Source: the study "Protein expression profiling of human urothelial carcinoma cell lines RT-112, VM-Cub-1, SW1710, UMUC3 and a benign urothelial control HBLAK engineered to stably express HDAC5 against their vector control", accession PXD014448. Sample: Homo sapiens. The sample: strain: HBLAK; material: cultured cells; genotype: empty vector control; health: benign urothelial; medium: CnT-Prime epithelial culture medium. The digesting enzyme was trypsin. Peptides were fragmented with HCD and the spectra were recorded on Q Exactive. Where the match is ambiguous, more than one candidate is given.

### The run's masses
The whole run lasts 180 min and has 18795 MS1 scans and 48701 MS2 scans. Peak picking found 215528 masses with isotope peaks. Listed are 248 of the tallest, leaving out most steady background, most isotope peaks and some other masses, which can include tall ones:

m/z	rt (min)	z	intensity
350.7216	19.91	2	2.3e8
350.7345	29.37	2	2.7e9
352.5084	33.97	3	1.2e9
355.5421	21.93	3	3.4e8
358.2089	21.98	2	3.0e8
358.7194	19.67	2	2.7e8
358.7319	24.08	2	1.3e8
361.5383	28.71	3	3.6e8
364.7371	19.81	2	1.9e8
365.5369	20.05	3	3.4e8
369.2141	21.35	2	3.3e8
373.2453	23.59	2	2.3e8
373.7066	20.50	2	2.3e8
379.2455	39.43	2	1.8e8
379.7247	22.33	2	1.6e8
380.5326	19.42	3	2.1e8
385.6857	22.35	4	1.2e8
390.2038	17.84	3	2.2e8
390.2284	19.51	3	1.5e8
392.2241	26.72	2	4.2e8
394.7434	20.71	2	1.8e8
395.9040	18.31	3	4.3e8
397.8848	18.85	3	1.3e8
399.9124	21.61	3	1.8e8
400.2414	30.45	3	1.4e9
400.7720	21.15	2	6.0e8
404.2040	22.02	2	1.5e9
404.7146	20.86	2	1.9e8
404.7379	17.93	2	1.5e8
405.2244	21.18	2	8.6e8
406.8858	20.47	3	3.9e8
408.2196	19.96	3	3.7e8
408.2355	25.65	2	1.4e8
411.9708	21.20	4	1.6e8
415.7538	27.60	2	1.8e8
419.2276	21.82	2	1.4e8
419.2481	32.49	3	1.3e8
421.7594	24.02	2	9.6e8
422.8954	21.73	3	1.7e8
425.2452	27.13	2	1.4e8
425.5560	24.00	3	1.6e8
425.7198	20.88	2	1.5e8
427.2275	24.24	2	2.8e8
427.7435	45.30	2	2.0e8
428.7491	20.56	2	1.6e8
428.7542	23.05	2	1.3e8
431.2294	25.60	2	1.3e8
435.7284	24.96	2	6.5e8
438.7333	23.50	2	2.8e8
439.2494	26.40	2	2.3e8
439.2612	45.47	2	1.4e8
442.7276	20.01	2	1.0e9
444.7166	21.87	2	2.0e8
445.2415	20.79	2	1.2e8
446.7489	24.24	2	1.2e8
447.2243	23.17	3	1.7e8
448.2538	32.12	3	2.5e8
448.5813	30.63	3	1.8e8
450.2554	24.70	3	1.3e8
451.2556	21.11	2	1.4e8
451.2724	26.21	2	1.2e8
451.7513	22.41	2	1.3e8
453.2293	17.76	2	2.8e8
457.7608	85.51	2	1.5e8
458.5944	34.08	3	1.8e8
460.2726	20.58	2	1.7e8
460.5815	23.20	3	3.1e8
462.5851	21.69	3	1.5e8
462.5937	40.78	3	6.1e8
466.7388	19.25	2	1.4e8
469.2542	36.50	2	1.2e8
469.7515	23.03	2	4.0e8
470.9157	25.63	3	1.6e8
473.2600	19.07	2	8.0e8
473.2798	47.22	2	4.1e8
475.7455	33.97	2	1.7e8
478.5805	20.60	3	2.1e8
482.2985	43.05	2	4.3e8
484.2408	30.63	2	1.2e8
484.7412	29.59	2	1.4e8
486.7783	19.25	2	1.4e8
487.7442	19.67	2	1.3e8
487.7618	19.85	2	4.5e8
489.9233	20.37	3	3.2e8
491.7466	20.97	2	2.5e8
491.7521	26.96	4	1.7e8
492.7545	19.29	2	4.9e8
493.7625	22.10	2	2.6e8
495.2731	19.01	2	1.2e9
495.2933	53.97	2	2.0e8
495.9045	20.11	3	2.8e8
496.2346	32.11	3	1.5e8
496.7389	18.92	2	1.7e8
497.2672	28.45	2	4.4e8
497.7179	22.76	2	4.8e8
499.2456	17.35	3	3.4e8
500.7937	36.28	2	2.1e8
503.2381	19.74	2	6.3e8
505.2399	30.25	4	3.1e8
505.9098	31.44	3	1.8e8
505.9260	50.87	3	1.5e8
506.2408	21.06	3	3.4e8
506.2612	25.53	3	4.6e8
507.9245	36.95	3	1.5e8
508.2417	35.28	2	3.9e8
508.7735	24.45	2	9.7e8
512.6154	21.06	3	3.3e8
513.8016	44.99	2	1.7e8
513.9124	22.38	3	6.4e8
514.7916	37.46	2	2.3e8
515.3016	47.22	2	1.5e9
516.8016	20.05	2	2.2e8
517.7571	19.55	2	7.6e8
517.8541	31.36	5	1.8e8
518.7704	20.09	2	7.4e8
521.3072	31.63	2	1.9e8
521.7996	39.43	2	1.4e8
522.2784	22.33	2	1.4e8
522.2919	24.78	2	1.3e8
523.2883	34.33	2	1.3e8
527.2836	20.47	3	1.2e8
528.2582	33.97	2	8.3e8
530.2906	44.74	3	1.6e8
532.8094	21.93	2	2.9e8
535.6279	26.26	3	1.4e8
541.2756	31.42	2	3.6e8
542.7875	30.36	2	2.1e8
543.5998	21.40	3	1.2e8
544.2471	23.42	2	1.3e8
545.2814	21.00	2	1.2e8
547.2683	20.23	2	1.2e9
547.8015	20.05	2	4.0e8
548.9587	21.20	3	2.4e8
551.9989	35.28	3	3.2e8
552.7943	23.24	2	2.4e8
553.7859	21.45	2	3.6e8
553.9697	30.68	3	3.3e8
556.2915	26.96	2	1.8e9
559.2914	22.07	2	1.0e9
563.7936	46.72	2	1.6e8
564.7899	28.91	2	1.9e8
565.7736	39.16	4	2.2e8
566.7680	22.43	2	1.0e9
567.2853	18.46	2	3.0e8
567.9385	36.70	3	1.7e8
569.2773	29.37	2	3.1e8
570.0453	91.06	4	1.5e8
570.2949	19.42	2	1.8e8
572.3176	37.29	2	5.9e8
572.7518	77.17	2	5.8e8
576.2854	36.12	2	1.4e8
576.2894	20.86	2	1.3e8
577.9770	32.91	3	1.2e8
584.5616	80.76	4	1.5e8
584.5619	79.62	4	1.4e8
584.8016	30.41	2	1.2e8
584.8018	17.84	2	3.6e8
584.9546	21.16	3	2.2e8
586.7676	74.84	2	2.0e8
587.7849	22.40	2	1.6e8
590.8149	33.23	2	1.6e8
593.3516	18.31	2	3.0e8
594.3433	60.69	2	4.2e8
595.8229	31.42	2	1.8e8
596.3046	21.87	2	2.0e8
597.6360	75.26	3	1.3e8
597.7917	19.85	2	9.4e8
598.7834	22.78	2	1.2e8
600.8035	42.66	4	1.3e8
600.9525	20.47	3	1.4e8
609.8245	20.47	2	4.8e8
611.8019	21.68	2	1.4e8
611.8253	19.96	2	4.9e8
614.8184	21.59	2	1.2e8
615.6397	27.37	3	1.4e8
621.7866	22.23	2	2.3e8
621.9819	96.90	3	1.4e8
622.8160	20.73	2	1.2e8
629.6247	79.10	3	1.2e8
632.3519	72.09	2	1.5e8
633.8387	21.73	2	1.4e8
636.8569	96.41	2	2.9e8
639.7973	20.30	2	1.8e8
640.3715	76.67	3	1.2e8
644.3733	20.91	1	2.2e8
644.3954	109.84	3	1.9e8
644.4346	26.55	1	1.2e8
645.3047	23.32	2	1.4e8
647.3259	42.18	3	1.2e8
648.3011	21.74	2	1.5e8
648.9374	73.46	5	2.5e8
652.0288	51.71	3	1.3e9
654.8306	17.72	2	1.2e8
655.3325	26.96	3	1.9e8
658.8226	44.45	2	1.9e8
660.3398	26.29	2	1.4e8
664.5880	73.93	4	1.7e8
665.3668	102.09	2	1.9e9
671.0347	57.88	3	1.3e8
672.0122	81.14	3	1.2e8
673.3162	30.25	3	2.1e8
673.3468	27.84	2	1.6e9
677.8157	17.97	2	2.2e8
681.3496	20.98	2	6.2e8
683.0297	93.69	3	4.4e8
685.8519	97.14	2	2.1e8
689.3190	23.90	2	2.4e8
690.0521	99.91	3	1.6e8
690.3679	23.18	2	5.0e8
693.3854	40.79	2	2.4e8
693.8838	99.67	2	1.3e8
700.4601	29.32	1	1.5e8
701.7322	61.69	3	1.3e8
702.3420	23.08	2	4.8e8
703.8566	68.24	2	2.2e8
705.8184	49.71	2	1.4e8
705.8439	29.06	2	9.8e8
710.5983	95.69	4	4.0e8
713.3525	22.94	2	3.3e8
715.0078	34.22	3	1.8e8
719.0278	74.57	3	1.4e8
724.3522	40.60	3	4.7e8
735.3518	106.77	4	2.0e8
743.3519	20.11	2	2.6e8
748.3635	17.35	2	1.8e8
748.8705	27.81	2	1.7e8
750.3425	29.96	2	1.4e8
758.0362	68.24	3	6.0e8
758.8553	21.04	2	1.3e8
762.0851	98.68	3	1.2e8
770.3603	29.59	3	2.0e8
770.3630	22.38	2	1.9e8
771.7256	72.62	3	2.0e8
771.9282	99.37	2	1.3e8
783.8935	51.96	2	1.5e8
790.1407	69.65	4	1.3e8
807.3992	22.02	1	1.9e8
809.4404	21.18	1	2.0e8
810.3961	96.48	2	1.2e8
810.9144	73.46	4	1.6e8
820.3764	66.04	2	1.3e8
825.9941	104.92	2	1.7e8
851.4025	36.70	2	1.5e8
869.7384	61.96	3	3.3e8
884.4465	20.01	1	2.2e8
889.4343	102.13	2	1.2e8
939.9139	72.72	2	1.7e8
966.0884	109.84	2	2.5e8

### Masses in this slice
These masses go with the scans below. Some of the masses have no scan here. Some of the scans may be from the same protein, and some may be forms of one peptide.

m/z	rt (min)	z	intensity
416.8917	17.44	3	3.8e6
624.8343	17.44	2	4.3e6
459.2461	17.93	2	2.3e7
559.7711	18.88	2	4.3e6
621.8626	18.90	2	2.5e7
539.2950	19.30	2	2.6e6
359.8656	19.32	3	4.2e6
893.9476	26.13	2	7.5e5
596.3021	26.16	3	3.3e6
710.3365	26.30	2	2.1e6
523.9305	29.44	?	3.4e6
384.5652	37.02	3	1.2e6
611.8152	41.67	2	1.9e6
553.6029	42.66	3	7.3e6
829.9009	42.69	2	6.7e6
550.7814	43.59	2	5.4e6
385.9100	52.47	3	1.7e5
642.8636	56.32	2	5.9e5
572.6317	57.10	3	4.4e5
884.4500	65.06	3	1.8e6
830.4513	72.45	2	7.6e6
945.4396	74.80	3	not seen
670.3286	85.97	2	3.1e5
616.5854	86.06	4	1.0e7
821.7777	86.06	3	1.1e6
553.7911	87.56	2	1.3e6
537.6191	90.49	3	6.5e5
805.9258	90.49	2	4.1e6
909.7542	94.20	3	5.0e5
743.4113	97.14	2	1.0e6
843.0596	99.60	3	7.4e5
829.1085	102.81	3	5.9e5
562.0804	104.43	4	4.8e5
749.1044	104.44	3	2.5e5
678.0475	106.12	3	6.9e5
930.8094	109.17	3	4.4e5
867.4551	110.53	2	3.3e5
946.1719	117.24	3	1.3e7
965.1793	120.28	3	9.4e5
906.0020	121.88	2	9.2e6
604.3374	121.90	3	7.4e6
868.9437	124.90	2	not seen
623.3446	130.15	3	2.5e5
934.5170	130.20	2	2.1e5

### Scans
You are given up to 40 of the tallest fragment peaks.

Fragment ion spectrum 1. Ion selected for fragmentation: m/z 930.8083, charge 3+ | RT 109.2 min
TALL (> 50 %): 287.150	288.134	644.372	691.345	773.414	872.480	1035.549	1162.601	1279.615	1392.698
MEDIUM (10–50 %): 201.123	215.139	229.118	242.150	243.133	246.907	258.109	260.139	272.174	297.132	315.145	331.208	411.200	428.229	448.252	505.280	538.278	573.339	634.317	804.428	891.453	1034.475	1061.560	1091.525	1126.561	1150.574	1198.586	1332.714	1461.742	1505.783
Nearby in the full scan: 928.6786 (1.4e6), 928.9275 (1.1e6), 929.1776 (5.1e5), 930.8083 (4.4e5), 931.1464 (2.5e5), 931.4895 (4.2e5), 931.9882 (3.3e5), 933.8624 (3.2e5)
Assignment: QWIQGGKQETQLLEDYVEAIEGVR picked at isotope +1
Confidence: 95%
Other candidates: none
Peak annotations: int VE-CO at 201.123 | int LE-CO at 215.139 | int VE at 229.118 | int IQ at 242.150 | int LE at 243.133 | int QE at 258.109 | a2 at 287.150 | b2-H2O at 297.132 | b2 at 315.145 | y3 at 331.208 | b3-NH3 at 411.200 | b3 at 428.229 | b4-H2O at 538.278 | y5 at 573.339 | y6 at 644.372 | y7 at 773.414 | y8 at 872.480 | y9 at 1035.549 | y10 at 1150.574 | y11 at 1279.615 | y12 at 1392.698 | y13 at 1505.783

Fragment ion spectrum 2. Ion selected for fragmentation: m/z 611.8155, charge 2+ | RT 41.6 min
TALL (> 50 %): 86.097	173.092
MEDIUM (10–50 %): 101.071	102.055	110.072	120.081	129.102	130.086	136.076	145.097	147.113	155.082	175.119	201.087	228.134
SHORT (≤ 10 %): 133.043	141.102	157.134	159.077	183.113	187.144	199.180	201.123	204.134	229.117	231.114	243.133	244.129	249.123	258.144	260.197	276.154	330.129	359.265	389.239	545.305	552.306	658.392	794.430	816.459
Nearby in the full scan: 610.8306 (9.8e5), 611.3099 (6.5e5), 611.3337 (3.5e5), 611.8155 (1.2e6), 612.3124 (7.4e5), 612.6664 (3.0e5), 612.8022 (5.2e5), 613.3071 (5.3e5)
Assignment: AEEVELYLEK
Confidence: 99%
Other candidates: none
Peak annotations: immonium L/I at 86.097 | immonium E at 102.055 | y1-H2O at 129.102 | y1-NH3 at 130.086 | immonium Y at 136.076 | y1 at 147.113 | a2 at 173.092 | b2 at 201.087 | int EV-CO at 201.123 | int EV at 229.117 | int EL at 243.133 | y2-H2O at 258.144 | y2 at 276.154 | b3 at 330.129 | y3 at 389.239 | y4 at 552.306 | y6 at 794.430

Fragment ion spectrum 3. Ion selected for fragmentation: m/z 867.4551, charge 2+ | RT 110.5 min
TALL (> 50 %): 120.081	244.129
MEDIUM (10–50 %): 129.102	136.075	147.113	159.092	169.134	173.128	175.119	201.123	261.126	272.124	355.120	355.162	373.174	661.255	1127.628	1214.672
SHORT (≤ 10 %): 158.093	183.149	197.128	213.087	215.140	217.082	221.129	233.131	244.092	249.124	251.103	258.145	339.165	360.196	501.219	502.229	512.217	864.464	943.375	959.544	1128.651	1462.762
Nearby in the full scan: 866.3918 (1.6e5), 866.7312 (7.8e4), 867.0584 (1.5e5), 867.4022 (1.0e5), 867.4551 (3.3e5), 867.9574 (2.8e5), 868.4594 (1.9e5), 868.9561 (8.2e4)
Assignment: (cam)-DVTFSPATIENELIK
Confidence: 35%
Other candidates: anything else (prob. 65%)
Peak annotations: immonium F at 120.081 | y1-H2O at 129.102 | y1 at 147.113 | int VT-CO at 173.128 | int TI-H2O at 197.128 | int VT at 201.123 | int TI at 215.140 | int TF-CO at 221.129 | int EN at 244.092 | a2 at 244.129 | int TF at 249.124 | b2 at 272.124 | b3-H2O at 355.162 | b3 at 373.174 | b4-H2O at 502.229 | y8 at 959.544 | y10 at 1127.628 | y11 at 1214.672 | y13 at 1462.762

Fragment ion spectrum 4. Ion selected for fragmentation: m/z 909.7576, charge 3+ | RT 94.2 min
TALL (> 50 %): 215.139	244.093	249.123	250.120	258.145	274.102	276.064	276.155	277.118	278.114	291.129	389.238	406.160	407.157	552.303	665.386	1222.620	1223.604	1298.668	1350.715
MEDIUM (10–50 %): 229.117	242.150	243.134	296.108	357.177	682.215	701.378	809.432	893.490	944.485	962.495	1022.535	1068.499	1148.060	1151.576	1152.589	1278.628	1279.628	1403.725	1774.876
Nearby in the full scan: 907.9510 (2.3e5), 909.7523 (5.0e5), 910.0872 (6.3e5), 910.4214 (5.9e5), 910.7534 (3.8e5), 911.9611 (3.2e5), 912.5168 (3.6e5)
Compared with scan 2, the neutral mass is about 1504.63 Da heavier. The peaks in common include that scan's y2, y3 and y4.
Assignment: SADC(cam)YNEIYNFKAEEVELYLEK
Confidence: 99%
Other candidates: none
Peak annotations: y2-H2O at 258.145 | b3 at 274.102 | y2 at 276.155 | int NEI at 357.177 | y3 at 389.238 | int YNE at 407.157 | y4 at 552.303 | y5 at 665.386 | y7 at 893.490 | y15++ at 944.485 | y8 at 1022.535 | y9 at 1151.576 | y10 at 1222.620 | y11 at 1350.715 | y14 at 1774.876

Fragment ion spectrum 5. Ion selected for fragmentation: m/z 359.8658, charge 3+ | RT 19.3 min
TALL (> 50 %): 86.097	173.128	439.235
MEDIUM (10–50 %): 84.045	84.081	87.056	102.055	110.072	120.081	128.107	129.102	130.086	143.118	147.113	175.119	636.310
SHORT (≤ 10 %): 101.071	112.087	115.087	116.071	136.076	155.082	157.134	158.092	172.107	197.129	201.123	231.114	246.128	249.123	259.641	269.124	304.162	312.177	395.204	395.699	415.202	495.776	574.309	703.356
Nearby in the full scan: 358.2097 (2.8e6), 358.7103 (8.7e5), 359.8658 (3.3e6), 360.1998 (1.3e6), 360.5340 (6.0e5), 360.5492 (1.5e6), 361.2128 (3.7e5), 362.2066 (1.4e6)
Assignment: KENRFVER
Confidence: 90%
Other candidates: none
Peak annotations: immonium E-H2O at 84.045 | immonium K-NH3 at 84.081 | immonium N at 87.056 | immonium E at 102.055 | immonium R-NH3 at 112.087 | immonium F at 120.081 | y1-NH3 at 158.092 | y1 at 175.119 | y2 at 304.162

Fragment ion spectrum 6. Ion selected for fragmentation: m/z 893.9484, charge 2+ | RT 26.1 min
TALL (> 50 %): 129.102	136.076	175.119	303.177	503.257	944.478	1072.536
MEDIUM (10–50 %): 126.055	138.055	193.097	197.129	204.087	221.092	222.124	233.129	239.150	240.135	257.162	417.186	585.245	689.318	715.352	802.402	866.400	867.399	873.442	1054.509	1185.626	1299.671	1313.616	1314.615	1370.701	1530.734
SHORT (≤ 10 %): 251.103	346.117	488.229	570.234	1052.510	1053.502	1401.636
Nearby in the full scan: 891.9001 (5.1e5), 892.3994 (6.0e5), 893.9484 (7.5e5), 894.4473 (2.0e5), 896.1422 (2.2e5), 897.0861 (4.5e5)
Assignment: KQC(cam)ANLQAAIADAEQR
Confidence: 99%
Other candidates: none
Peak annotations: y1 at 175.119 | b2-H2O at 239.150 | b2-NH3 at 240.135 | b2 at 257.162 | y2 at 303.177 | int C(cam)AN at 346.117 | b3 at 417.186 | b4 at 488.229 | y4 at 503.257 | b5-NH3 at 585.245 | y6 at 689.318 | b6 at 715.352 | y7 at 802.402 | y8 at 873.442 | y9 at 944.478 | y10 at 1072.536 | y11 at 1185.626 | y12 at 1299.671 | y13 at 1370.701 | y14 at 1530.734

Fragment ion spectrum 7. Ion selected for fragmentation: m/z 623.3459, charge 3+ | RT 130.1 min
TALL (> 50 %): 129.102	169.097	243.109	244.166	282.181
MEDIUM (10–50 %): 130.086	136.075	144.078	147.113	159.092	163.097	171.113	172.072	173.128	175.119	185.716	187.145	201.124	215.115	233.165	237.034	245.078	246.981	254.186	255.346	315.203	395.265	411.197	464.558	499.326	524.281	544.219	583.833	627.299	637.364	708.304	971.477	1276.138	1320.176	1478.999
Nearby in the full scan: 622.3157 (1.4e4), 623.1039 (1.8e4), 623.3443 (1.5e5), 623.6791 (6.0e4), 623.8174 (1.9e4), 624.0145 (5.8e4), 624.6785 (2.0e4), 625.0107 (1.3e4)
Assignment: (cam)-NAPAIIFIDELDAIAPK
Confidence: 90%
Other candidates: none
Peak annotations: y1-H2O at 129.102 | y1-NH3 at 130.086 | a1 at 144.078 | y1 at 147.113 | b1 at 172.072 | a2 at 215.115 | b2 at 243.109 | y2 at 244.166 | int PAI at 282.181 | y3 at 315.203 | int PAII at 395.265 | b4 at 411.197 | y5 at 499.326 | b5 at 524.281 | b6 at 637.364

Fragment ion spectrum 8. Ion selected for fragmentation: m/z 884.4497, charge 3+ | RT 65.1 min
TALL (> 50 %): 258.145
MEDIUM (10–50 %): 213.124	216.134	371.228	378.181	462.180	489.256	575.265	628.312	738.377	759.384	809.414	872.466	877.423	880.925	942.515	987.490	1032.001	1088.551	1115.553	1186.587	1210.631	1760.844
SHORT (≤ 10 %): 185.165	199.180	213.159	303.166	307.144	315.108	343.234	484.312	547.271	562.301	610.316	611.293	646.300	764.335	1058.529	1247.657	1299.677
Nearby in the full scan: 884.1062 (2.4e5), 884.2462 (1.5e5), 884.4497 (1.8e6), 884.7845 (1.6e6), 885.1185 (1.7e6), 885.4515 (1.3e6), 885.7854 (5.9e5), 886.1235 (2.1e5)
Assignment: SAVLISSKPGC(cam)FIAGADINM(cam)LAAC(cam)K
Confidence: 30%
Other candidates: anything else (prob. 70%)
Peak annotations: b3 at 258.145 | int SSK at 303.166 | y2 at 307.144 | a4 at 343.234 | b4 at 371.228 | y3 at 378.181 | int PGC(cam)F at 462.180 | b5 at 484.312 | y5 at 562.301 | int PGC(cam)FI at 575.265 | int PGC(cam)FIA at 646.300 | y19-H2O++ at 1032.001

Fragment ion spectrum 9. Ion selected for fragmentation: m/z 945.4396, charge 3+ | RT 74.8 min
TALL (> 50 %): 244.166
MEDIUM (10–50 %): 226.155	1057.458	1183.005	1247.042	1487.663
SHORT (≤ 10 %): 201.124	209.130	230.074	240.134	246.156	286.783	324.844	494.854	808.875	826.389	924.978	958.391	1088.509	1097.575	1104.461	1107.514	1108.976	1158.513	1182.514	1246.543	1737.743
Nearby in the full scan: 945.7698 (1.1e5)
Assignment: C(pyrocam)LRGEEETVTTLDYSHC(cam)SLEQVPK
Confidence: 35%
Other candidates: anything else (prob. 65%)
Peak annotations: int TV at 201.124 | y2-H2O at 226.155 | y2 at 244.166 | b8 at 958.391 | b9 at 1057.458 | b19-H2O++ at 1108.976 | b10 at 1158.513 | b20++ at 1182.514 | b20++ M+1 at 1183.005 | b21++ at 1246.543 | b13 at 1487.663 | b15 at 1737.743

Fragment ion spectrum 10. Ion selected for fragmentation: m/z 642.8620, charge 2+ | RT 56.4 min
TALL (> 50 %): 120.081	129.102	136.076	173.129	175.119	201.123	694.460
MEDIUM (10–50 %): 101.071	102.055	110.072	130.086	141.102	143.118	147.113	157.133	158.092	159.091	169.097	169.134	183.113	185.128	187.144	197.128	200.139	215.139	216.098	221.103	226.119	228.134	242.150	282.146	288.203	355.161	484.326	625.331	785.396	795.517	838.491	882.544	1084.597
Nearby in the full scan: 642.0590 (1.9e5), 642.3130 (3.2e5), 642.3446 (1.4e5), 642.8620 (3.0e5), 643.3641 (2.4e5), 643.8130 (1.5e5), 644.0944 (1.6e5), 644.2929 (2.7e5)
Assignment: SLDSSTPLPIVR
Confidence: 99%
Other candidates: none
Peak annotations: y1-NH3 at 158.092 | a2 at 173.129 | y1 at 175.119 | b2-H2O at 183.113 | b2 at 201.123 | y4 at 484.326 | y6 at 694.460 | y7 at 795.517 | y8 at 882.544 | y10 at 1084.597

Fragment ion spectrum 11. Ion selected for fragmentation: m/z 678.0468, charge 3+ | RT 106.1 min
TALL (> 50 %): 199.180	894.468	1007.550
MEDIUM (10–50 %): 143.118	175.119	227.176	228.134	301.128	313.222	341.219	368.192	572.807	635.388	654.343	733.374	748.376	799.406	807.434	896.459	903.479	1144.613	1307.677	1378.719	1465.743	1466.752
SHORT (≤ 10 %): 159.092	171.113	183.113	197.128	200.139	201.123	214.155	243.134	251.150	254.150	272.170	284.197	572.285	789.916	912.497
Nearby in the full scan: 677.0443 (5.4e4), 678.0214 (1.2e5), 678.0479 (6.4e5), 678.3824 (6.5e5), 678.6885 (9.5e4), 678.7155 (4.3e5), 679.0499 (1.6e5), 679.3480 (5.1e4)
Assignment: ILGGLLSAYHLSGDSLFLR
Confidence: 99%
Other candidates: none
Peak annotations: int LG-CO at 143.118 | int LG at 171.113 | y1 at 175.119 | int LS-H2O at 183.113 | a2 at 199.180 | int LS at 201.123 | b2 at 227.176 | int LGG at 228.134 | int HL at 251.150 | b3 at 284.197 | int YH at 301.128 | a4 at 313.222 | b4 at 341.219 | y10++ at 572.807 | y5 at 635.388 | y11++ at 654.343 | y13++ at 733.374 | y14++ at 789.916 | y7 at 807.434 | y8 at 894.468 | y17++ at 903.479 | y9 at 1007.550 | y10 at 1144.613 | y11 at 1307.677 | y12 at 1378.719 | y13 at 1465.743 | b15-H2O at 1466.752

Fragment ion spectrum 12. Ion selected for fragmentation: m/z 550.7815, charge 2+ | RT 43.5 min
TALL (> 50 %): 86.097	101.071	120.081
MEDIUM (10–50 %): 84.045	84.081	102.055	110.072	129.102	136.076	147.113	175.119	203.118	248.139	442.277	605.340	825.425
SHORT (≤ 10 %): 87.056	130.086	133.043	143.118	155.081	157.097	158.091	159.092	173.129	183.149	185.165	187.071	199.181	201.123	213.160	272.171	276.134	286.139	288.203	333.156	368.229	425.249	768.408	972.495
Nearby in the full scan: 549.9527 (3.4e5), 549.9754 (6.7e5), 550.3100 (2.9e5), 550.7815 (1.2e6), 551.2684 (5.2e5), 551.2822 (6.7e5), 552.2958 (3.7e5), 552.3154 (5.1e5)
Assignment: (cam)-AFGYYGPLR
Confidence: 85%
Other candidates: anything else (prob. 15%)
Peak annotations: immonium L/I at 86.097 | a1 at 101.071 | immonium F at 120.081 | immonium Y at 136.076 | int GP at 155.081 | y1-NH3 at 158.091 | y1 at 175.119 | a2 at 248.139 | b2 at 276.134 | y2 at 288.203 | b3 at 333.156 | y3-NH3 at 368.229 | y4-NH3 at 425.249 | y4 at 442.277 | y5 at 605.340 | y6 at 768.408 | y7 at 825.425 | y8 at 972.495

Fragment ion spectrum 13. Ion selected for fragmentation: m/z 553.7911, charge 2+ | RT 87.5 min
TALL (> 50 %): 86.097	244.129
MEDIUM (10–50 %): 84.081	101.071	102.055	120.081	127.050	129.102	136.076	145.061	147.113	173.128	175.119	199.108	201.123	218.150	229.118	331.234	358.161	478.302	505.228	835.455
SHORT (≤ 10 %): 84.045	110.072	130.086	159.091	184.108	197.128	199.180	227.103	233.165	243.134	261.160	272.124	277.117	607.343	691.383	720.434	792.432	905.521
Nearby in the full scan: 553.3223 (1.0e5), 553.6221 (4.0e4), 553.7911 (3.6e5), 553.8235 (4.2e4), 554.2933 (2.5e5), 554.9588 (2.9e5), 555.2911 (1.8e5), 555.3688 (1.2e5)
Assignment: (cam)-DVDLEFLAK
Confidence: 70%
Other candidates: anything else (prob. 30%)
Peak annotations: immonium E-H2O at 84.045 | immonium K-NH3 at 84.081 | immonium L/I at 86.097 | immonium E at 102.055 | immonium F at 120.081 | y1-H2O at 129.102 | y1-NH3 at 130.086 | a1 at 145.061 | y1 at 147.113 | y2-NH3 at 201.123 | y2 at 218.150 | int DL at 229.118 | int FL-CO at 233.165 | int LE at 243.134 | a2 at 244.129 | int FL at 261.160 | b2 at 272.124 | int EF at 277.117 | y3 at 331.234 | int DLE at 358.161 | y4 at 478.302 | int DLEF at 505.228 | y5 at 607.343 | y6 at 720.434 | y7 at 835.455

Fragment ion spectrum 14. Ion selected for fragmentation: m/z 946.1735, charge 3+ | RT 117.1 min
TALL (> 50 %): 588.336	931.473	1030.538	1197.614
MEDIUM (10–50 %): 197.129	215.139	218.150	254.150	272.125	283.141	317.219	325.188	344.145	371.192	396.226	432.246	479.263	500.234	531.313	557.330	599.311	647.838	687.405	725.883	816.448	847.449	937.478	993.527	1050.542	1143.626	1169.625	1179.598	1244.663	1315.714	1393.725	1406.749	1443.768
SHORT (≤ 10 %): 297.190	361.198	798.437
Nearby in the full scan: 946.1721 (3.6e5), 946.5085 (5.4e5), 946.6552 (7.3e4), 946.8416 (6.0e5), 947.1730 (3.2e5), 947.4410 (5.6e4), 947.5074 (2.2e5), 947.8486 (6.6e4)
Assignment: KLDSLTTSFGFPVGAATLVDEVGVDVAK
Confidence: 99%
Other candidates: none
Peak annotations: int PV at 197.129 | int LT at 215.139 | y2 at 218.150 | int PVG at 254.150 | int GVD at 272.125 | y3 at 317.219 | int PVGA at 325.188 | int VDE at 344.145 | int VGVD at 371.192 | int PVGAA at 396.226 | y4 at 432.246 | y5 at 531.313 | b5 at 557.330 | y6 at 588.336 | b11++ at 599.311 | b12++ at 647.838 | y7 at 687.405 | b14++ at 725.883 | y8-H2O at 798.437 | y8 at 816.448 | b17++ at 847.449 | y9 at 931.473 | b9 at 993.527 | y10 at 1030.538 | b10 at 1050.542 | y11 at 1143.626 | a11 at 1169.625 | b11-H2O at 1179.598 | b11 at 1197.614 | y12 at 1244.663 | y13 at 1315.714 | b13 at 1393.725 | y15 at 1443.768

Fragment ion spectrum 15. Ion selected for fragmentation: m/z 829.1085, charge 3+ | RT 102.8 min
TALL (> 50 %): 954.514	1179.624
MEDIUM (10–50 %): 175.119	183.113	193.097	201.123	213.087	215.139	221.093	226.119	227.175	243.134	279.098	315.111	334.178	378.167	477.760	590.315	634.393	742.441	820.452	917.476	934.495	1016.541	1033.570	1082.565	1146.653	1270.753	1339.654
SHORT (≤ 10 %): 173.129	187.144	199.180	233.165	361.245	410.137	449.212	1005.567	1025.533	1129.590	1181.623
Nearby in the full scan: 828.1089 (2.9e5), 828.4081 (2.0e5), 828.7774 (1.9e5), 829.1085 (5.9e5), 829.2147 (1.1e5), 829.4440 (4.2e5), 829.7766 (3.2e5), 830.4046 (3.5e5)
Assignment: KGTVLLADNVIC(cam)PGAPDFLAHVR and a sodium ion in place of a proton (+21.982 Da), position not fixed by the fragments
Confidence: 40%
Other candidates: anything else (prob. 60%)
Peak annotations: int TV-CO at 173.129 | y1 at 175.119 | int TV-H2O at 183.113 | int LL-CO at 199.180 | int TV at 201.123 | int PD at 213.087 | int PGA at 226.119 | int LL at 227.175 | int C(cam)PG at 315.111 | y8++ at 477.760 | y11++ at 590.315 | y6 at 742.441 | b8 at 820.452 | b9-NH3 at 917.476 | b9 at 934.495 | y8 at 954.514 | a10 at 1005.567 | b10-NH3 at 1016.541 | b10 at 1033.570 | y10 at 1082.565 | b11 at 1146.653 | y11 at 1179.624 | y12 at 1339.654

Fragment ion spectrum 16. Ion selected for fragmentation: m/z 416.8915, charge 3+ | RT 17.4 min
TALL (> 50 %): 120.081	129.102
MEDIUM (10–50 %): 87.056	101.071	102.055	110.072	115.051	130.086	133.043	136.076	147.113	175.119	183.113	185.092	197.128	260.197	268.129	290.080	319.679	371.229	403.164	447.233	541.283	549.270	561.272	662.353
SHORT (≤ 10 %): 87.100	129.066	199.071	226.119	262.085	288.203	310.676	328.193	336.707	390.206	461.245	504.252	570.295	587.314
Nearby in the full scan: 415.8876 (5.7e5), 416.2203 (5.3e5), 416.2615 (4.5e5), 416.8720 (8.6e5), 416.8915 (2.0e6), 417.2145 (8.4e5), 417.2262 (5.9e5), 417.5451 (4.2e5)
Assignment: KKDSQIC(cam)ELK
Confidence: 99%
Other candidates: none
Peak annotations: immonium Q at 101.071 | immonium E at 102.055 | b2++ at 129.102 | y1-NH3 at 130.086 | immonium C(cam) at 133.043 | y1 at 147.113 | y2 at 260.197 | y3-H2O at 371.229 | int IC(cam)E at 403.164 | y4 at 549.270 | b5 at 587.314 | y5 at 662.353

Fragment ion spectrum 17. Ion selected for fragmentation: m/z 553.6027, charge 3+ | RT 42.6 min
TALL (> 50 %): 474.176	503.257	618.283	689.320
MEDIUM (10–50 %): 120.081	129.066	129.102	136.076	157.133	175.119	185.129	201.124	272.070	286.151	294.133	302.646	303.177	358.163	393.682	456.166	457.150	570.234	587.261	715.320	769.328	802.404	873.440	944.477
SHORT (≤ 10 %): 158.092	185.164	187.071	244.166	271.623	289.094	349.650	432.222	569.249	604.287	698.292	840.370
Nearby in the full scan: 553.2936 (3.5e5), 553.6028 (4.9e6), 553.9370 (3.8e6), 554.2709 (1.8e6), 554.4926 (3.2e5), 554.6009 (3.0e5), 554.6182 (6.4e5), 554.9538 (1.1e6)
Against scan 6, this peptide measures about 128.10 Da lighter. Recurring here: that scan's y1, y2, y4, y6, y7, y8 and y9. Shifted by that mass: scan 6's b3 to 289.094 (b2 here), b6 to 587.261 (b5 here).
Assignment: QC(cam)ANLQAAIADAEQR
Confidence: 99%
Other candidates: none
Peak annotations: int AI-CO at 157.133 | y1-NH3 at 158.092 | y1 at 175.119 | int AI at 185.129 | int AD at 187.071 | b2-NH3 at 272.070 | y2-NH3 at 286.151 | b2 at 289.094 | y2 at 303.177 | y3 at 432.222 | b4-H2O at 456.166 | b4-NH3 at 457.150 | b4 at 474.176 | y4 at 503.257 | b5-H2O at 569.249 | b5-NH3 at 570.234 | b5 at 587.261 | y5 at 618.283 | y6 at 689.320 | b6-NH3 at 698.292 | b6 at 715.320 | b7-NH3 at 769.328 | y7 at 802.404 | b8-NH3 at 840.370 | y8 at 873.440 | y9 at 944.477

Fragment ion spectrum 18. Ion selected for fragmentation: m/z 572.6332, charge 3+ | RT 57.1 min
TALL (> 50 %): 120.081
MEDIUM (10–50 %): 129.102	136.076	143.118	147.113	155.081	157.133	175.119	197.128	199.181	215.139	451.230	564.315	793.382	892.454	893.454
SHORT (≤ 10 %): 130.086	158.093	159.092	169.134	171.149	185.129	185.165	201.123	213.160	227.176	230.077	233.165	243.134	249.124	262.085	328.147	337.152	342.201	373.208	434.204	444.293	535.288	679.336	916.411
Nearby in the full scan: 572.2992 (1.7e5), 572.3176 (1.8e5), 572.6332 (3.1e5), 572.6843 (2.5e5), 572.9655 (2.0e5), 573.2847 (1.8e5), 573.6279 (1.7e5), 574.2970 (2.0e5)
Assignment: QDGVLAVTC(cam)AQEGVIR
Confidence: 60%
Other candidates: anything else (prob. 40%)
Peak annotations: y1-NH3 at 158.093 | y1 at 175.119 | y6-H2O++ at 342.201 | y4 at 444.293

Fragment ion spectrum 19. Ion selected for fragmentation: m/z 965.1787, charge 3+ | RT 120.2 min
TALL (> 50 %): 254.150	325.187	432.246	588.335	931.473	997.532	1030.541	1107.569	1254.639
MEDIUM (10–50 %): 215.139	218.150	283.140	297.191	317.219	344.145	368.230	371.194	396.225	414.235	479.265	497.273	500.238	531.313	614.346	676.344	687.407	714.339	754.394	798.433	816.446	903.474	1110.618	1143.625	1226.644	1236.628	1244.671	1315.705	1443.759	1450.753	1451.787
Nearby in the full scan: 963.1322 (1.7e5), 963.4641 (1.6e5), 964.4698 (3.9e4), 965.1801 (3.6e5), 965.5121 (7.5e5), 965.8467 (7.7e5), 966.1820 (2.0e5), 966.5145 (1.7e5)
Relative to scan 14, this peptide measures about 57.02 Da heavier. The peaks in common include that scan's y6, y7, y9, y10, y11, y12, y13 and y15. Shifted by that mass, divided by the ion's charge: that scan's b5 to 614.346, b10 to 1107.569, b11 to 1254.639, b12++ to 676.344, b13 to 1450.753.
Assignment: (cam)-KLDSLTTSFGFPVGAATLVDEVGVDVAK
Confidence: 65%
Other candidates: K(cam)LDSLTTSFGFPVGAATLVDEVGVDVAK (prob. 5%); anything else (prob. 30%)
Peak annotations under the best match: int LT at 215.139 | y2 at 218.150 | int PVG at 254.150 | y3 at 317.219 | int PVGA at 325.187 | int VDE at 344.145 | int VGVD at 371.194 | b3-H2O at 396.225 | b3 at 414.235 | y4 at 432.246 | int PVGAAT at 497.273 | y5 at 531.313 | y6 at 588.335 | b5 at 614.346 | b12++ at 676.344 | y7 at 687.407 | b14++ at 754.394 | b7-H2O at 798.433 | b7 at 816.446 | b8 at 903.474 | y9 at 931.473 | y10 at 1030.541 | b10 at 1107.569 | y11 at 1143.625 | a11 at 1226.644 | b11-H2O at 1236.628 | y12 at 1244.671 | b11 at 1254.639 | y13 at 1315.705 | y15 at 1443.759 | b13 at 1450.753

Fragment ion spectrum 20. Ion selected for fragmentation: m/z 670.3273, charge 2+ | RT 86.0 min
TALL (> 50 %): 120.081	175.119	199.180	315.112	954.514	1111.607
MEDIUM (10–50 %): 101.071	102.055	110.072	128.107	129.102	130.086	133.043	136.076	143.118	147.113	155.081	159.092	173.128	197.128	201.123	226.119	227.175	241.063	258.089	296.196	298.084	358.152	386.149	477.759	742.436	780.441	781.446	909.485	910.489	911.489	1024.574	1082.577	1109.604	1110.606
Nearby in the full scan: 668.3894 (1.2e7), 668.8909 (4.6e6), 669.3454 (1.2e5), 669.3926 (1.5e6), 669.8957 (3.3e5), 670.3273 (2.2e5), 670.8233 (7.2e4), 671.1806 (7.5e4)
Assignment: C(cam)PGAPDFLAHVR
Confidence: 60%
Other candidates: anything else (prob. 40%)
Peak annotations: immonium H at 110.072 | immonium F at 120.081 | a1 at 133.043 | y1 at 175.119 | int PGA at 226.119 | b2 at 258.089 | b3 at 315.112 | a4 at 358.152 | b4 at 386.149 | y8++ at 477.759 | y6 at 742.436 | y8 at 954.514 | y10 at 1082.577

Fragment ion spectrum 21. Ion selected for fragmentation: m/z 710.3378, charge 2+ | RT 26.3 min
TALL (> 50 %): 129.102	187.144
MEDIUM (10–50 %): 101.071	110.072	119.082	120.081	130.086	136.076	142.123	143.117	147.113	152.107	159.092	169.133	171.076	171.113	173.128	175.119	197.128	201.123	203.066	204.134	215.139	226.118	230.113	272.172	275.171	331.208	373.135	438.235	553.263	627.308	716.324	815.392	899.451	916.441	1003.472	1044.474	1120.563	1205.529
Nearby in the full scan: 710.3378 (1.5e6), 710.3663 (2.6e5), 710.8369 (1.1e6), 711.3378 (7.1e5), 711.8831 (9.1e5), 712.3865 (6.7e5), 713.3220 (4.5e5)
Assignment: LTSDSTVYDYAGK
Confidence: 99%
Other candidates: none
Peak annotations: y1-H2O at 129.102 | y1-NH3 at 130.086 | immonium Y at 136.076 | y1 at 147.113 | int TV-CO at 173.128 | a2 at 187.144 | b2-H2O at 197.128 | int TV at 201.123 | int SD at 203.066 | y2 at 204.134 | b2 at 215.139 | y3 at 275.171 | y4 at 438.235 | y5 at 553.263 | y6 at 716.324 | y7 at 815.392 | y8 at 916.441 | y9 at 1003.472 | y11 at 1205.529

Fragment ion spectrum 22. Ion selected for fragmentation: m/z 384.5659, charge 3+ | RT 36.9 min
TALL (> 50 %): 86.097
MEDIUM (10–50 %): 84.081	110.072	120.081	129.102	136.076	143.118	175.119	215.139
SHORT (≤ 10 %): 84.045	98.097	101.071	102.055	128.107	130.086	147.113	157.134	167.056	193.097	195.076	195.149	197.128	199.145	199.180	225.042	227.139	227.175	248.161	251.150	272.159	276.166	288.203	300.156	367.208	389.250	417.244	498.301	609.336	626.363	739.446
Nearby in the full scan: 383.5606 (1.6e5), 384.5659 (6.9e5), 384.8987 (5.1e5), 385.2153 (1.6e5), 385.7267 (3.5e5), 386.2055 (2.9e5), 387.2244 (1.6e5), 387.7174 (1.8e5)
Assignment: (cam)-LEILQIHTK
Confidence: 70%
Other candidates: anything else (prob. 30%)
Peak annotations: immonium E-H2O at 84.045 | immonium K-NH3 at 84.081 | immonium L/I at 86.097 | immonium Q at 101.071 | immonium E at 102.055 | immonium H at 110.072 | y1-H2O at 129.102 | y1-NH3 at 130.086 | a1 at 143.118 | y1 at 147.113 | int IL-CO at 199.180 | int IL at 227.175 | y2 at 248.161 | int IH at 251.150 | a2 at 272.159 | b2 at 300.156 | y3-H2O at 367.208 | y4 at 498.301 | y5-NH3 at 609.336 | y5 at 626.363 | y6 at 739.446

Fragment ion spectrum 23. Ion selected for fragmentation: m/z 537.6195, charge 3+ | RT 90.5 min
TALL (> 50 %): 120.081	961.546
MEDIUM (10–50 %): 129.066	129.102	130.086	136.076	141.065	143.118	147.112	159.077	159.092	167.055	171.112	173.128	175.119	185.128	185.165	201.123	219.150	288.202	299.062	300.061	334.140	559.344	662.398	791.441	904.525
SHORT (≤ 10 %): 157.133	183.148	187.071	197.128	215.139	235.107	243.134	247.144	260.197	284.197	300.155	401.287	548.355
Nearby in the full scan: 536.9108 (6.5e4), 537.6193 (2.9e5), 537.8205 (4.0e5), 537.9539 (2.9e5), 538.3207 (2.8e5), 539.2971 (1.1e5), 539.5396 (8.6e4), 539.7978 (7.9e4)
Assignment: ADFVLAANSYDLAIK
Confidence: 90%
Other candidates: none
Peak annotations: immonium F at 120.081 | y1-H2O at 129.102 | y1-NH3 at 130.086 | immonium Y at 136.076 | y1 at 147.112 | a2 at 159.077 | b2 at 187.071 | y2 at 260.197 | int VLA at 284.197 | int DLA at 300.155 | b3 at 334.140 | y5 at 559.344

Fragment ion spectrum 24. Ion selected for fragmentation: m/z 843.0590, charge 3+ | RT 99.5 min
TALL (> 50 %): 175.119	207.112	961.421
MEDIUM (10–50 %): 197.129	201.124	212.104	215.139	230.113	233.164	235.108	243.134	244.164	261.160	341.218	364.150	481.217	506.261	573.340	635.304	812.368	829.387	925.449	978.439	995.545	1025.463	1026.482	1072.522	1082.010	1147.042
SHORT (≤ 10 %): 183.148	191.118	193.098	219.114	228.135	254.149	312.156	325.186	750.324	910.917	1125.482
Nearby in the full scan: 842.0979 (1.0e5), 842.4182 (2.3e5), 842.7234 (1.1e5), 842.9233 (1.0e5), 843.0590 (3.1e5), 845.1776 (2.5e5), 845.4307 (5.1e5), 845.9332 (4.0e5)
Assignment: AYELTQYYFYEYGFDELRR picked at isotope +1
Confidence: 90%
Other candidates: none
Peak annotations: y1 at 175.119 | a2 at 207.112 | b2 at 235.108 | b3 at 364.150 | int LTQY at 506.261 | y4 at 573.340 | y12++ at 829.387 | y13++ at 910.917 | y15++ at 1025.463 | y16++ at 1082.010

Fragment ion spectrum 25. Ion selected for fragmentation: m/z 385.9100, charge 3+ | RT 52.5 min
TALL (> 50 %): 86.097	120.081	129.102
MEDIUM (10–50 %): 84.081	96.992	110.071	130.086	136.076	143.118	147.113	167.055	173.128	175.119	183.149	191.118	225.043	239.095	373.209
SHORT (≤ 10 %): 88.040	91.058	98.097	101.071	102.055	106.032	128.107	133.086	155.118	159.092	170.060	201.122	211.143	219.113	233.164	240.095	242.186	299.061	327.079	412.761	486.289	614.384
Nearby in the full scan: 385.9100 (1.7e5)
Assignment: AFLPIKLPEK
Confidence: 99%
Other candidates: none
Peak annotations: immonium K-NH3 at 84.081 | immonium L/I at 86.097 | immonium E at 102.055 | immonium F at 120.081 | y1-H2O at 129.102 | y1-NH3 at 130.086 | y1 at 147.113 | int LP-CO at 183.149 | a2 at 191.118 | int LP at 211.143 | b2 at 219.113 | int IK at 242.186 | y3 at 373.209 | y7++ at 412.761 | y4 at 486.289 | y5 at 614.384

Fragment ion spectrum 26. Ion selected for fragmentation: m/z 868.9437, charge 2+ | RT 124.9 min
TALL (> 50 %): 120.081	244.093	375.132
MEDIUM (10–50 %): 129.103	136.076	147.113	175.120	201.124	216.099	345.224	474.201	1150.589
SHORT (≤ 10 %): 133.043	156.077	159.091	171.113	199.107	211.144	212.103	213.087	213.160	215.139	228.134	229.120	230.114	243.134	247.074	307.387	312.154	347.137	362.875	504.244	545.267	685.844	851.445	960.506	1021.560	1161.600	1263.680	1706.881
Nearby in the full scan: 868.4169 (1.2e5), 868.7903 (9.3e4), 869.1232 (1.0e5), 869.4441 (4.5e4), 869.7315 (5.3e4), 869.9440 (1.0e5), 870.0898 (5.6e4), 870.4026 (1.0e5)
Assignment: (cam)-ADMVIEAVFEDLSLK
Confidence: 70%
Other candidates: anything else (prob. 30%)
Peak annotations: immonium F at 120.081 | y1-H2O at 129.103 | y1 at 147.113 | int AV at 171.113 | int LS at 201.124 | int VI at 213.160 | int IE-CO at 215.139 | a2 at 216.099 | int DL at 229.120 | int IE at 243.134 | b2 at 244.093 | int DM at 247.074 | a3 at 347.137 | b3 at 375.132 | b4 at 474.201 | y7 at 851.445 | y9 at 1021.560 | y10 at 1150.589 | y11 at 1263.680

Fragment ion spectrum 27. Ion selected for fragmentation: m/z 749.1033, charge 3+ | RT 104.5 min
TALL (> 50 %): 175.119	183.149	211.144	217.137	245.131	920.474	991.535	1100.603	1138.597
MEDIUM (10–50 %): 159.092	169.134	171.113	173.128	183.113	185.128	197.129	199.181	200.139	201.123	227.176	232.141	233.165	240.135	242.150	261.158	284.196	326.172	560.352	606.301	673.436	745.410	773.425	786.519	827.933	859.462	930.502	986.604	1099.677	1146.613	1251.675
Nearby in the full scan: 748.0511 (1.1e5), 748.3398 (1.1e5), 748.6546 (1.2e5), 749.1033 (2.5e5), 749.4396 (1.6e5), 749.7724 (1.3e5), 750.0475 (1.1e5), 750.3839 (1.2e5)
Assignment: YKGESVQGALILAELLSAVKR
Confidence: 90%
Other candidates: none
Peak annotations: y1 at 175.119 | y5 at 560.352 | y6 at 673.436 | y7 at 786.519 | y9 at 986.604 | y10 at 1099.677 | b11 at 1146.613

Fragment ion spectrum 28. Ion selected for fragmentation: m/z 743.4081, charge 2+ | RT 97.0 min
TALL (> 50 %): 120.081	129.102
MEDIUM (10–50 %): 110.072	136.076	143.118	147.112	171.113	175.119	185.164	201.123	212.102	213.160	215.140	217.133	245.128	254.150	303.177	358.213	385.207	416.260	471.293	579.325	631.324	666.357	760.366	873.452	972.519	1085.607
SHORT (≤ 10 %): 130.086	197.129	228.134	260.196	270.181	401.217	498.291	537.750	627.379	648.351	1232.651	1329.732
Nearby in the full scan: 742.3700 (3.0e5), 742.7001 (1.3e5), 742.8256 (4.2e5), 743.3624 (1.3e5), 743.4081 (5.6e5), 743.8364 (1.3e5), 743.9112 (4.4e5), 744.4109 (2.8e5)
Assignment: (cam)-VPFLVLEC(cam)PNLK
Confidence: 85%
Other candidates: anything else (prob. 15%)
Peak annotations: immonium F at 120.081 | a1 at 129.102 | y1-NH3 at 130.086 | y1 at 147.112 | int LV-CO at 185.164 | int PN at 212.102 | int LV at 213.160 | int PF-CO at 217.133 | int NL at 228.134 | int PF at 245.128 | b2 at 254.150 | y2 at 260.196 | int PFL at 358.213 | b3 at 401.217 | y4 at 471.293 | y5 at 631.324 | y6 at 760.366 | y7 at 873.452 | y8 at 972.519 | y9 at 1085.607 | y11 at 1329.732

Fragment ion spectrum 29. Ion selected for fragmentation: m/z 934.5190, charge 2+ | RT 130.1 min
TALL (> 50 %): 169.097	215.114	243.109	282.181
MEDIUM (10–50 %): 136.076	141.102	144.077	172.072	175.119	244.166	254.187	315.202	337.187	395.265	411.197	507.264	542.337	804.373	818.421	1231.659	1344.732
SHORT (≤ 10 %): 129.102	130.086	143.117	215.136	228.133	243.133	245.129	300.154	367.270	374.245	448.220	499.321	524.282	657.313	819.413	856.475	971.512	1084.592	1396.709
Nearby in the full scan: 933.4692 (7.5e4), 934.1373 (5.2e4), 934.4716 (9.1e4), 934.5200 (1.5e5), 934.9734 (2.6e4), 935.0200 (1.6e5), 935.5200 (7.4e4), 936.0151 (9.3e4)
The same neutral mass as scan 7, at another charge and at about the same time. Shared peaks include scan 7's b1, b2, b4, b5, y2, y3 and y5.
Assignment: (cam)-NAPAIIFIDELDAIAPK
Confidence: 85%
Other candidates: anything else (prob. 15%)
Peak annotations: y1-H2O at 129.102 | y1-NH3 at 130.086 | int AP-CO at 141.102 | a1 at 144.077 | int AP at 169.097 | b1 at 172.072 | a2 at 215.114 | b2 at 243.109 | int EL at 243.133 | y2 at 244.166 | int PAI at 282.181 | int LDA at 300.154 | y3 at 315.202 | int IIF at 374.245 | int PAII at 395.265 | b4 at 411.197 | y5 at 499.321 | b5-NH3 at 507.264 | b5 at 524.282 | int PAIIF at 542.337 | y8 at 856.475 | y9 at 971.512 | y10 at 1084.592 | y11 at 1231.659 | y12 at 1344.732

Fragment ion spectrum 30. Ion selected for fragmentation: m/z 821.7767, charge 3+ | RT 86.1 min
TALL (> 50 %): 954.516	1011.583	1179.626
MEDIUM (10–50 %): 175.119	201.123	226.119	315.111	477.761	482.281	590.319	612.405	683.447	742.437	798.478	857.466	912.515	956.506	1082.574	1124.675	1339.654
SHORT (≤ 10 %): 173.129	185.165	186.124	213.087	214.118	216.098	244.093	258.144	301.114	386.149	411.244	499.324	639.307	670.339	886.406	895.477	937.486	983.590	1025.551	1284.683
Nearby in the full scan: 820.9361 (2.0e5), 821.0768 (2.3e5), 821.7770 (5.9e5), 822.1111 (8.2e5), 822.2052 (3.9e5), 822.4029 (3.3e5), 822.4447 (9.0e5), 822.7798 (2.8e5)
Assignment: KGTVLLADNVIC(cam)PGAPDFLAHVR
Confidence: 99%
Other candidates: none
Peak annotations: int TV-CO at 173.129 | y1 at 175.119 | b2 at 186.124 | int TV at 201.123 | int PD at 213.087 | int NV at 214.118 | int PGA at 226.119 | int GTV at 258.144 | int ADN at 301.114 | int C(cam)PG at 315.111 | int C(cam)PGA at 386.149 | y3 at 411.244 | y8++ at 477.761 | y4 at 482.281 | b5 at 499.324 | y11++ at 590.319 | b6 at 612.405 | y12++ at 670.339 | b7 at 683.447 | y6 at 742.437 | b8 at 798.478 | y7 at 857.466 | b9-NH3 at 895.477 | b9 at 912.515 | y8-NH3 at 937.486 | y8 at 954.516 | a10 at 983.590 | b10 at 1011.583 | y9 at 1025.551 | y10 at 1082.574 | b11 at 1124.675 | y11 at 1179.626 | b12 at 1284.683 | y12 at 1339.654

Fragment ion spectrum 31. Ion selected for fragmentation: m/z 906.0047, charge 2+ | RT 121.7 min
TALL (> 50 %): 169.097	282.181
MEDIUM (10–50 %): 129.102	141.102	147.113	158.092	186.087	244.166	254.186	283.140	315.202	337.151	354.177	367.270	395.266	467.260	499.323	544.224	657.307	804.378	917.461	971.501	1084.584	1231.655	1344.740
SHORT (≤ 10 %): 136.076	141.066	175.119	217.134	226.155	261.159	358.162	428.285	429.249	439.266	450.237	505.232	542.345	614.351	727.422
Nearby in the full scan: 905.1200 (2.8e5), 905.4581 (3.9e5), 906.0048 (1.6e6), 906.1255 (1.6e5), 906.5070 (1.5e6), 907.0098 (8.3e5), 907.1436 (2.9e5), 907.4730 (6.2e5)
Compared with scan 7, this peptide measures about 57.02 Da lighter. Recurring here: scan 7's y1, y2, y3 and y5. Moved by the same mass: scan 7's b2 to 186.087, b4 to 354.177, b5 to 467.260.
Assignment: NAPAIIFIDELDAIAPK
Confidence: 99%
Other candidates: none
Peak annotations: y1-H2O at 129.102 | int AP-CO at 141.102 | y1 at 147.113 | a2 at 158.092 | int AP at 169.097 | b2 at 186.087 | y2-H2O at 226.155 | y2 at 244.166 | int IF at 261.159 | int PAI at 282.181 | b3 at 283.140 | y3 at 315.202 | b4-NH3 at 337.151 | b4 at 354.177 | int IDE at 358.162 | int PAII at 395.266 | y4 at 428.285 | a5 at 439.266 | b5-NH3 at 450.237 | b5 at 467.260 | y5 at 499.323 | int FIDE at 505.232 | y6 at 614.351 | y9 at 971.501 | y11 at 1231.655 | y12 at 1344.740

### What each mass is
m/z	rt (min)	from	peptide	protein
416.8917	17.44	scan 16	KKDSQIC(cam)ELK	MANF
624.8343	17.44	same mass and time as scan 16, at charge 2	KKDSQIC(cam)ELK	MANF
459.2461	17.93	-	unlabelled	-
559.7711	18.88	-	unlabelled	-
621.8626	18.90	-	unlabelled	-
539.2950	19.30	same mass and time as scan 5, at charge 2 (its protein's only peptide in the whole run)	KENRFVER	ADAM22 (rests on one peptide)
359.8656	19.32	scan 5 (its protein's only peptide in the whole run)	KENRFVER	ADAM22 (rests on one peptide)
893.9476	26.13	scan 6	KQC(cam)ANLQAAIADAEQR	KRT6A (or a close relative), a contaminant
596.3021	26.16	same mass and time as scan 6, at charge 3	KQC(cam)ANLQAAIADAEQR	KRT6A (or a close relative), a contaminant
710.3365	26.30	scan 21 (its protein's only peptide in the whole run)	LTSDSTVYDYAGK	COX7A2L (rests on one peptide)
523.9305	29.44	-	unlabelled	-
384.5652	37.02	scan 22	(cam)-LEILQIHTK (uncertain)	VCP, if the peptide is right
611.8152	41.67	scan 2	AEEVELYLEK	TMEM87A
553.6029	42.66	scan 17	QC(cam)ANLQAAIADAEQR	KRT6A (or a close relative), a contaminant
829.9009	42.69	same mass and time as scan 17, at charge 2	QC(cam)ANLQAAIADAEQR	KRT6A (or a close relative), a contaminant
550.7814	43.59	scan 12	(cam)-AFGYYGPLR	SRSF3
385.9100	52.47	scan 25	AFLPIKLPEK	TASOR
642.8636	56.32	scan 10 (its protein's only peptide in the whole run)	SLDSSTPLPIVR	URB2 (rests on one peptide)
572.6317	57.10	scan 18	QDGVLAVTC(cam)AQEGVIR (uncertain)	ACOT8, if the peptide is right
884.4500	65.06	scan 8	SAVLISSKPGC(cam)FIAGADINM(cam)LAAC(cam)K (only a guess)	HADHA, if the peptide is right
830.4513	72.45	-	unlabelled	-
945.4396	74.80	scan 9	C(pyrocam)LRGEEETVTTLDYSHC(cam)SLEQVPK (only a guess)	ERBIN, if the peptide is right
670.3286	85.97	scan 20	C(cam)PGAPDFLAHVR (uncertain)	COMT, if the peptide is right
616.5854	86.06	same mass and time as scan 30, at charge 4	KGTVLLADNVIC(cam)PGAPDFLAHVR	COMT
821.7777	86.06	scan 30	KGTVLLADNVIC(cam)PGAPDFLAHVR	COMT
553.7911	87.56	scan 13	(cam)-DVDLEFLAK (uncertain)	VCP, if the peptide is right
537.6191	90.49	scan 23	ADFVLAANSYDLAIK	FKBP8
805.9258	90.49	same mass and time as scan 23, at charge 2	ADFVLAANSYDLAIK	FKBP8
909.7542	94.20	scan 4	SADC(cam)YNEIYNFKAEEVELYLEK	TMEM87A
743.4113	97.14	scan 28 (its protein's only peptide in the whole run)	(cam)-VPFLVLEC(cam)PNLK	OSTC (rests on one peptide)
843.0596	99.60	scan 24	AYELTQYYFYEYGFDELRR picked at isotope +1	TASOR
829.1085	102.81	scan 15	KGTVLLADNVIC(cam)PGAPDFLAHVR, carrying a sodium ion in place of a proton (+21.982 Da) at an undetermined site (only a guess)	COMT, if the peptide is right
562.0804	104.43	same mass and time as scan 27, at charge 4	YKGESVQGALILAELLSAVKR	TMEM87A
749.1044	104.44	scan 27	YKGESVQGALILAELLSAVKR	TMEM87A
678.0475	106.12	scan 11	ILGGLLSAYHLSGDSLFLR	MAN1B1
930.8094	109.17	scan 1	QWIQGGKQETQLLEDYVEAIEGVR picked at isotope +1	MAN1B1
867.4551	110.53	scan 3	(cam)-DVTFSPATIENELIK (only a guess)	MANF, if the peptide is right
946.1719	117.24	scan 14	KLDSLTTSFGFPVGAATLVDEVGVDVAK	HADHA
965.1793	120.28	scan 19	(cam)-KLDSLTTSFGFPVGAATLVDEVGVDVAK (uncertain)	HADHA, if the peptide is right
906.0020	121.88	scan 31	NAPAIIFIDELDAIAPK	VCP
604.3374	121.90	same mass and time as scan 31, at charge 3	NAPAIIFIDELDAIAPK	VCP
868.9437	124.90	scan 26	(cam)-ADMVIEAVFEDLSLK (uncertain)	HADHA, if the peptide is right
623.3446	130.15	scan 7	(cam)-NAPAIIFIDELDAIAPK	VCP
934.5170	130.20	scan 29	(cam)-NAPAIIFIDELDAIAPK	VCP

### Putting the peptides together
- Scans 1 and 11: 2 peptides of Endoplasmic reticulum mannosyl-oligosaccharide 1,2-alpha-mannosidase (MAN1B1, Q9UKM7). These scans cover residues 335-353 and 472-495 of its 699 residues.
- Scans 2, 4 and 27: 3 peptides of Transmembrane protein 87A (TMEM87A, Q8NBN3). These scans cover residues 86-107 and 285-305 of its 555 residues.
- Scans 6 and 17: 2 peptides of Keratin, type II cytoskeletal 6A (KRT6A, P02538), a common contaminant. These scans cover residues 400-415 of its 564 residues. Each could also come from a close relative.
- Scans 24 and 25: 2 peptides of Protein TASOR (TASOR, Q9UK61). These scans cover residues 294-312 and 381-390 of its 1670 residues.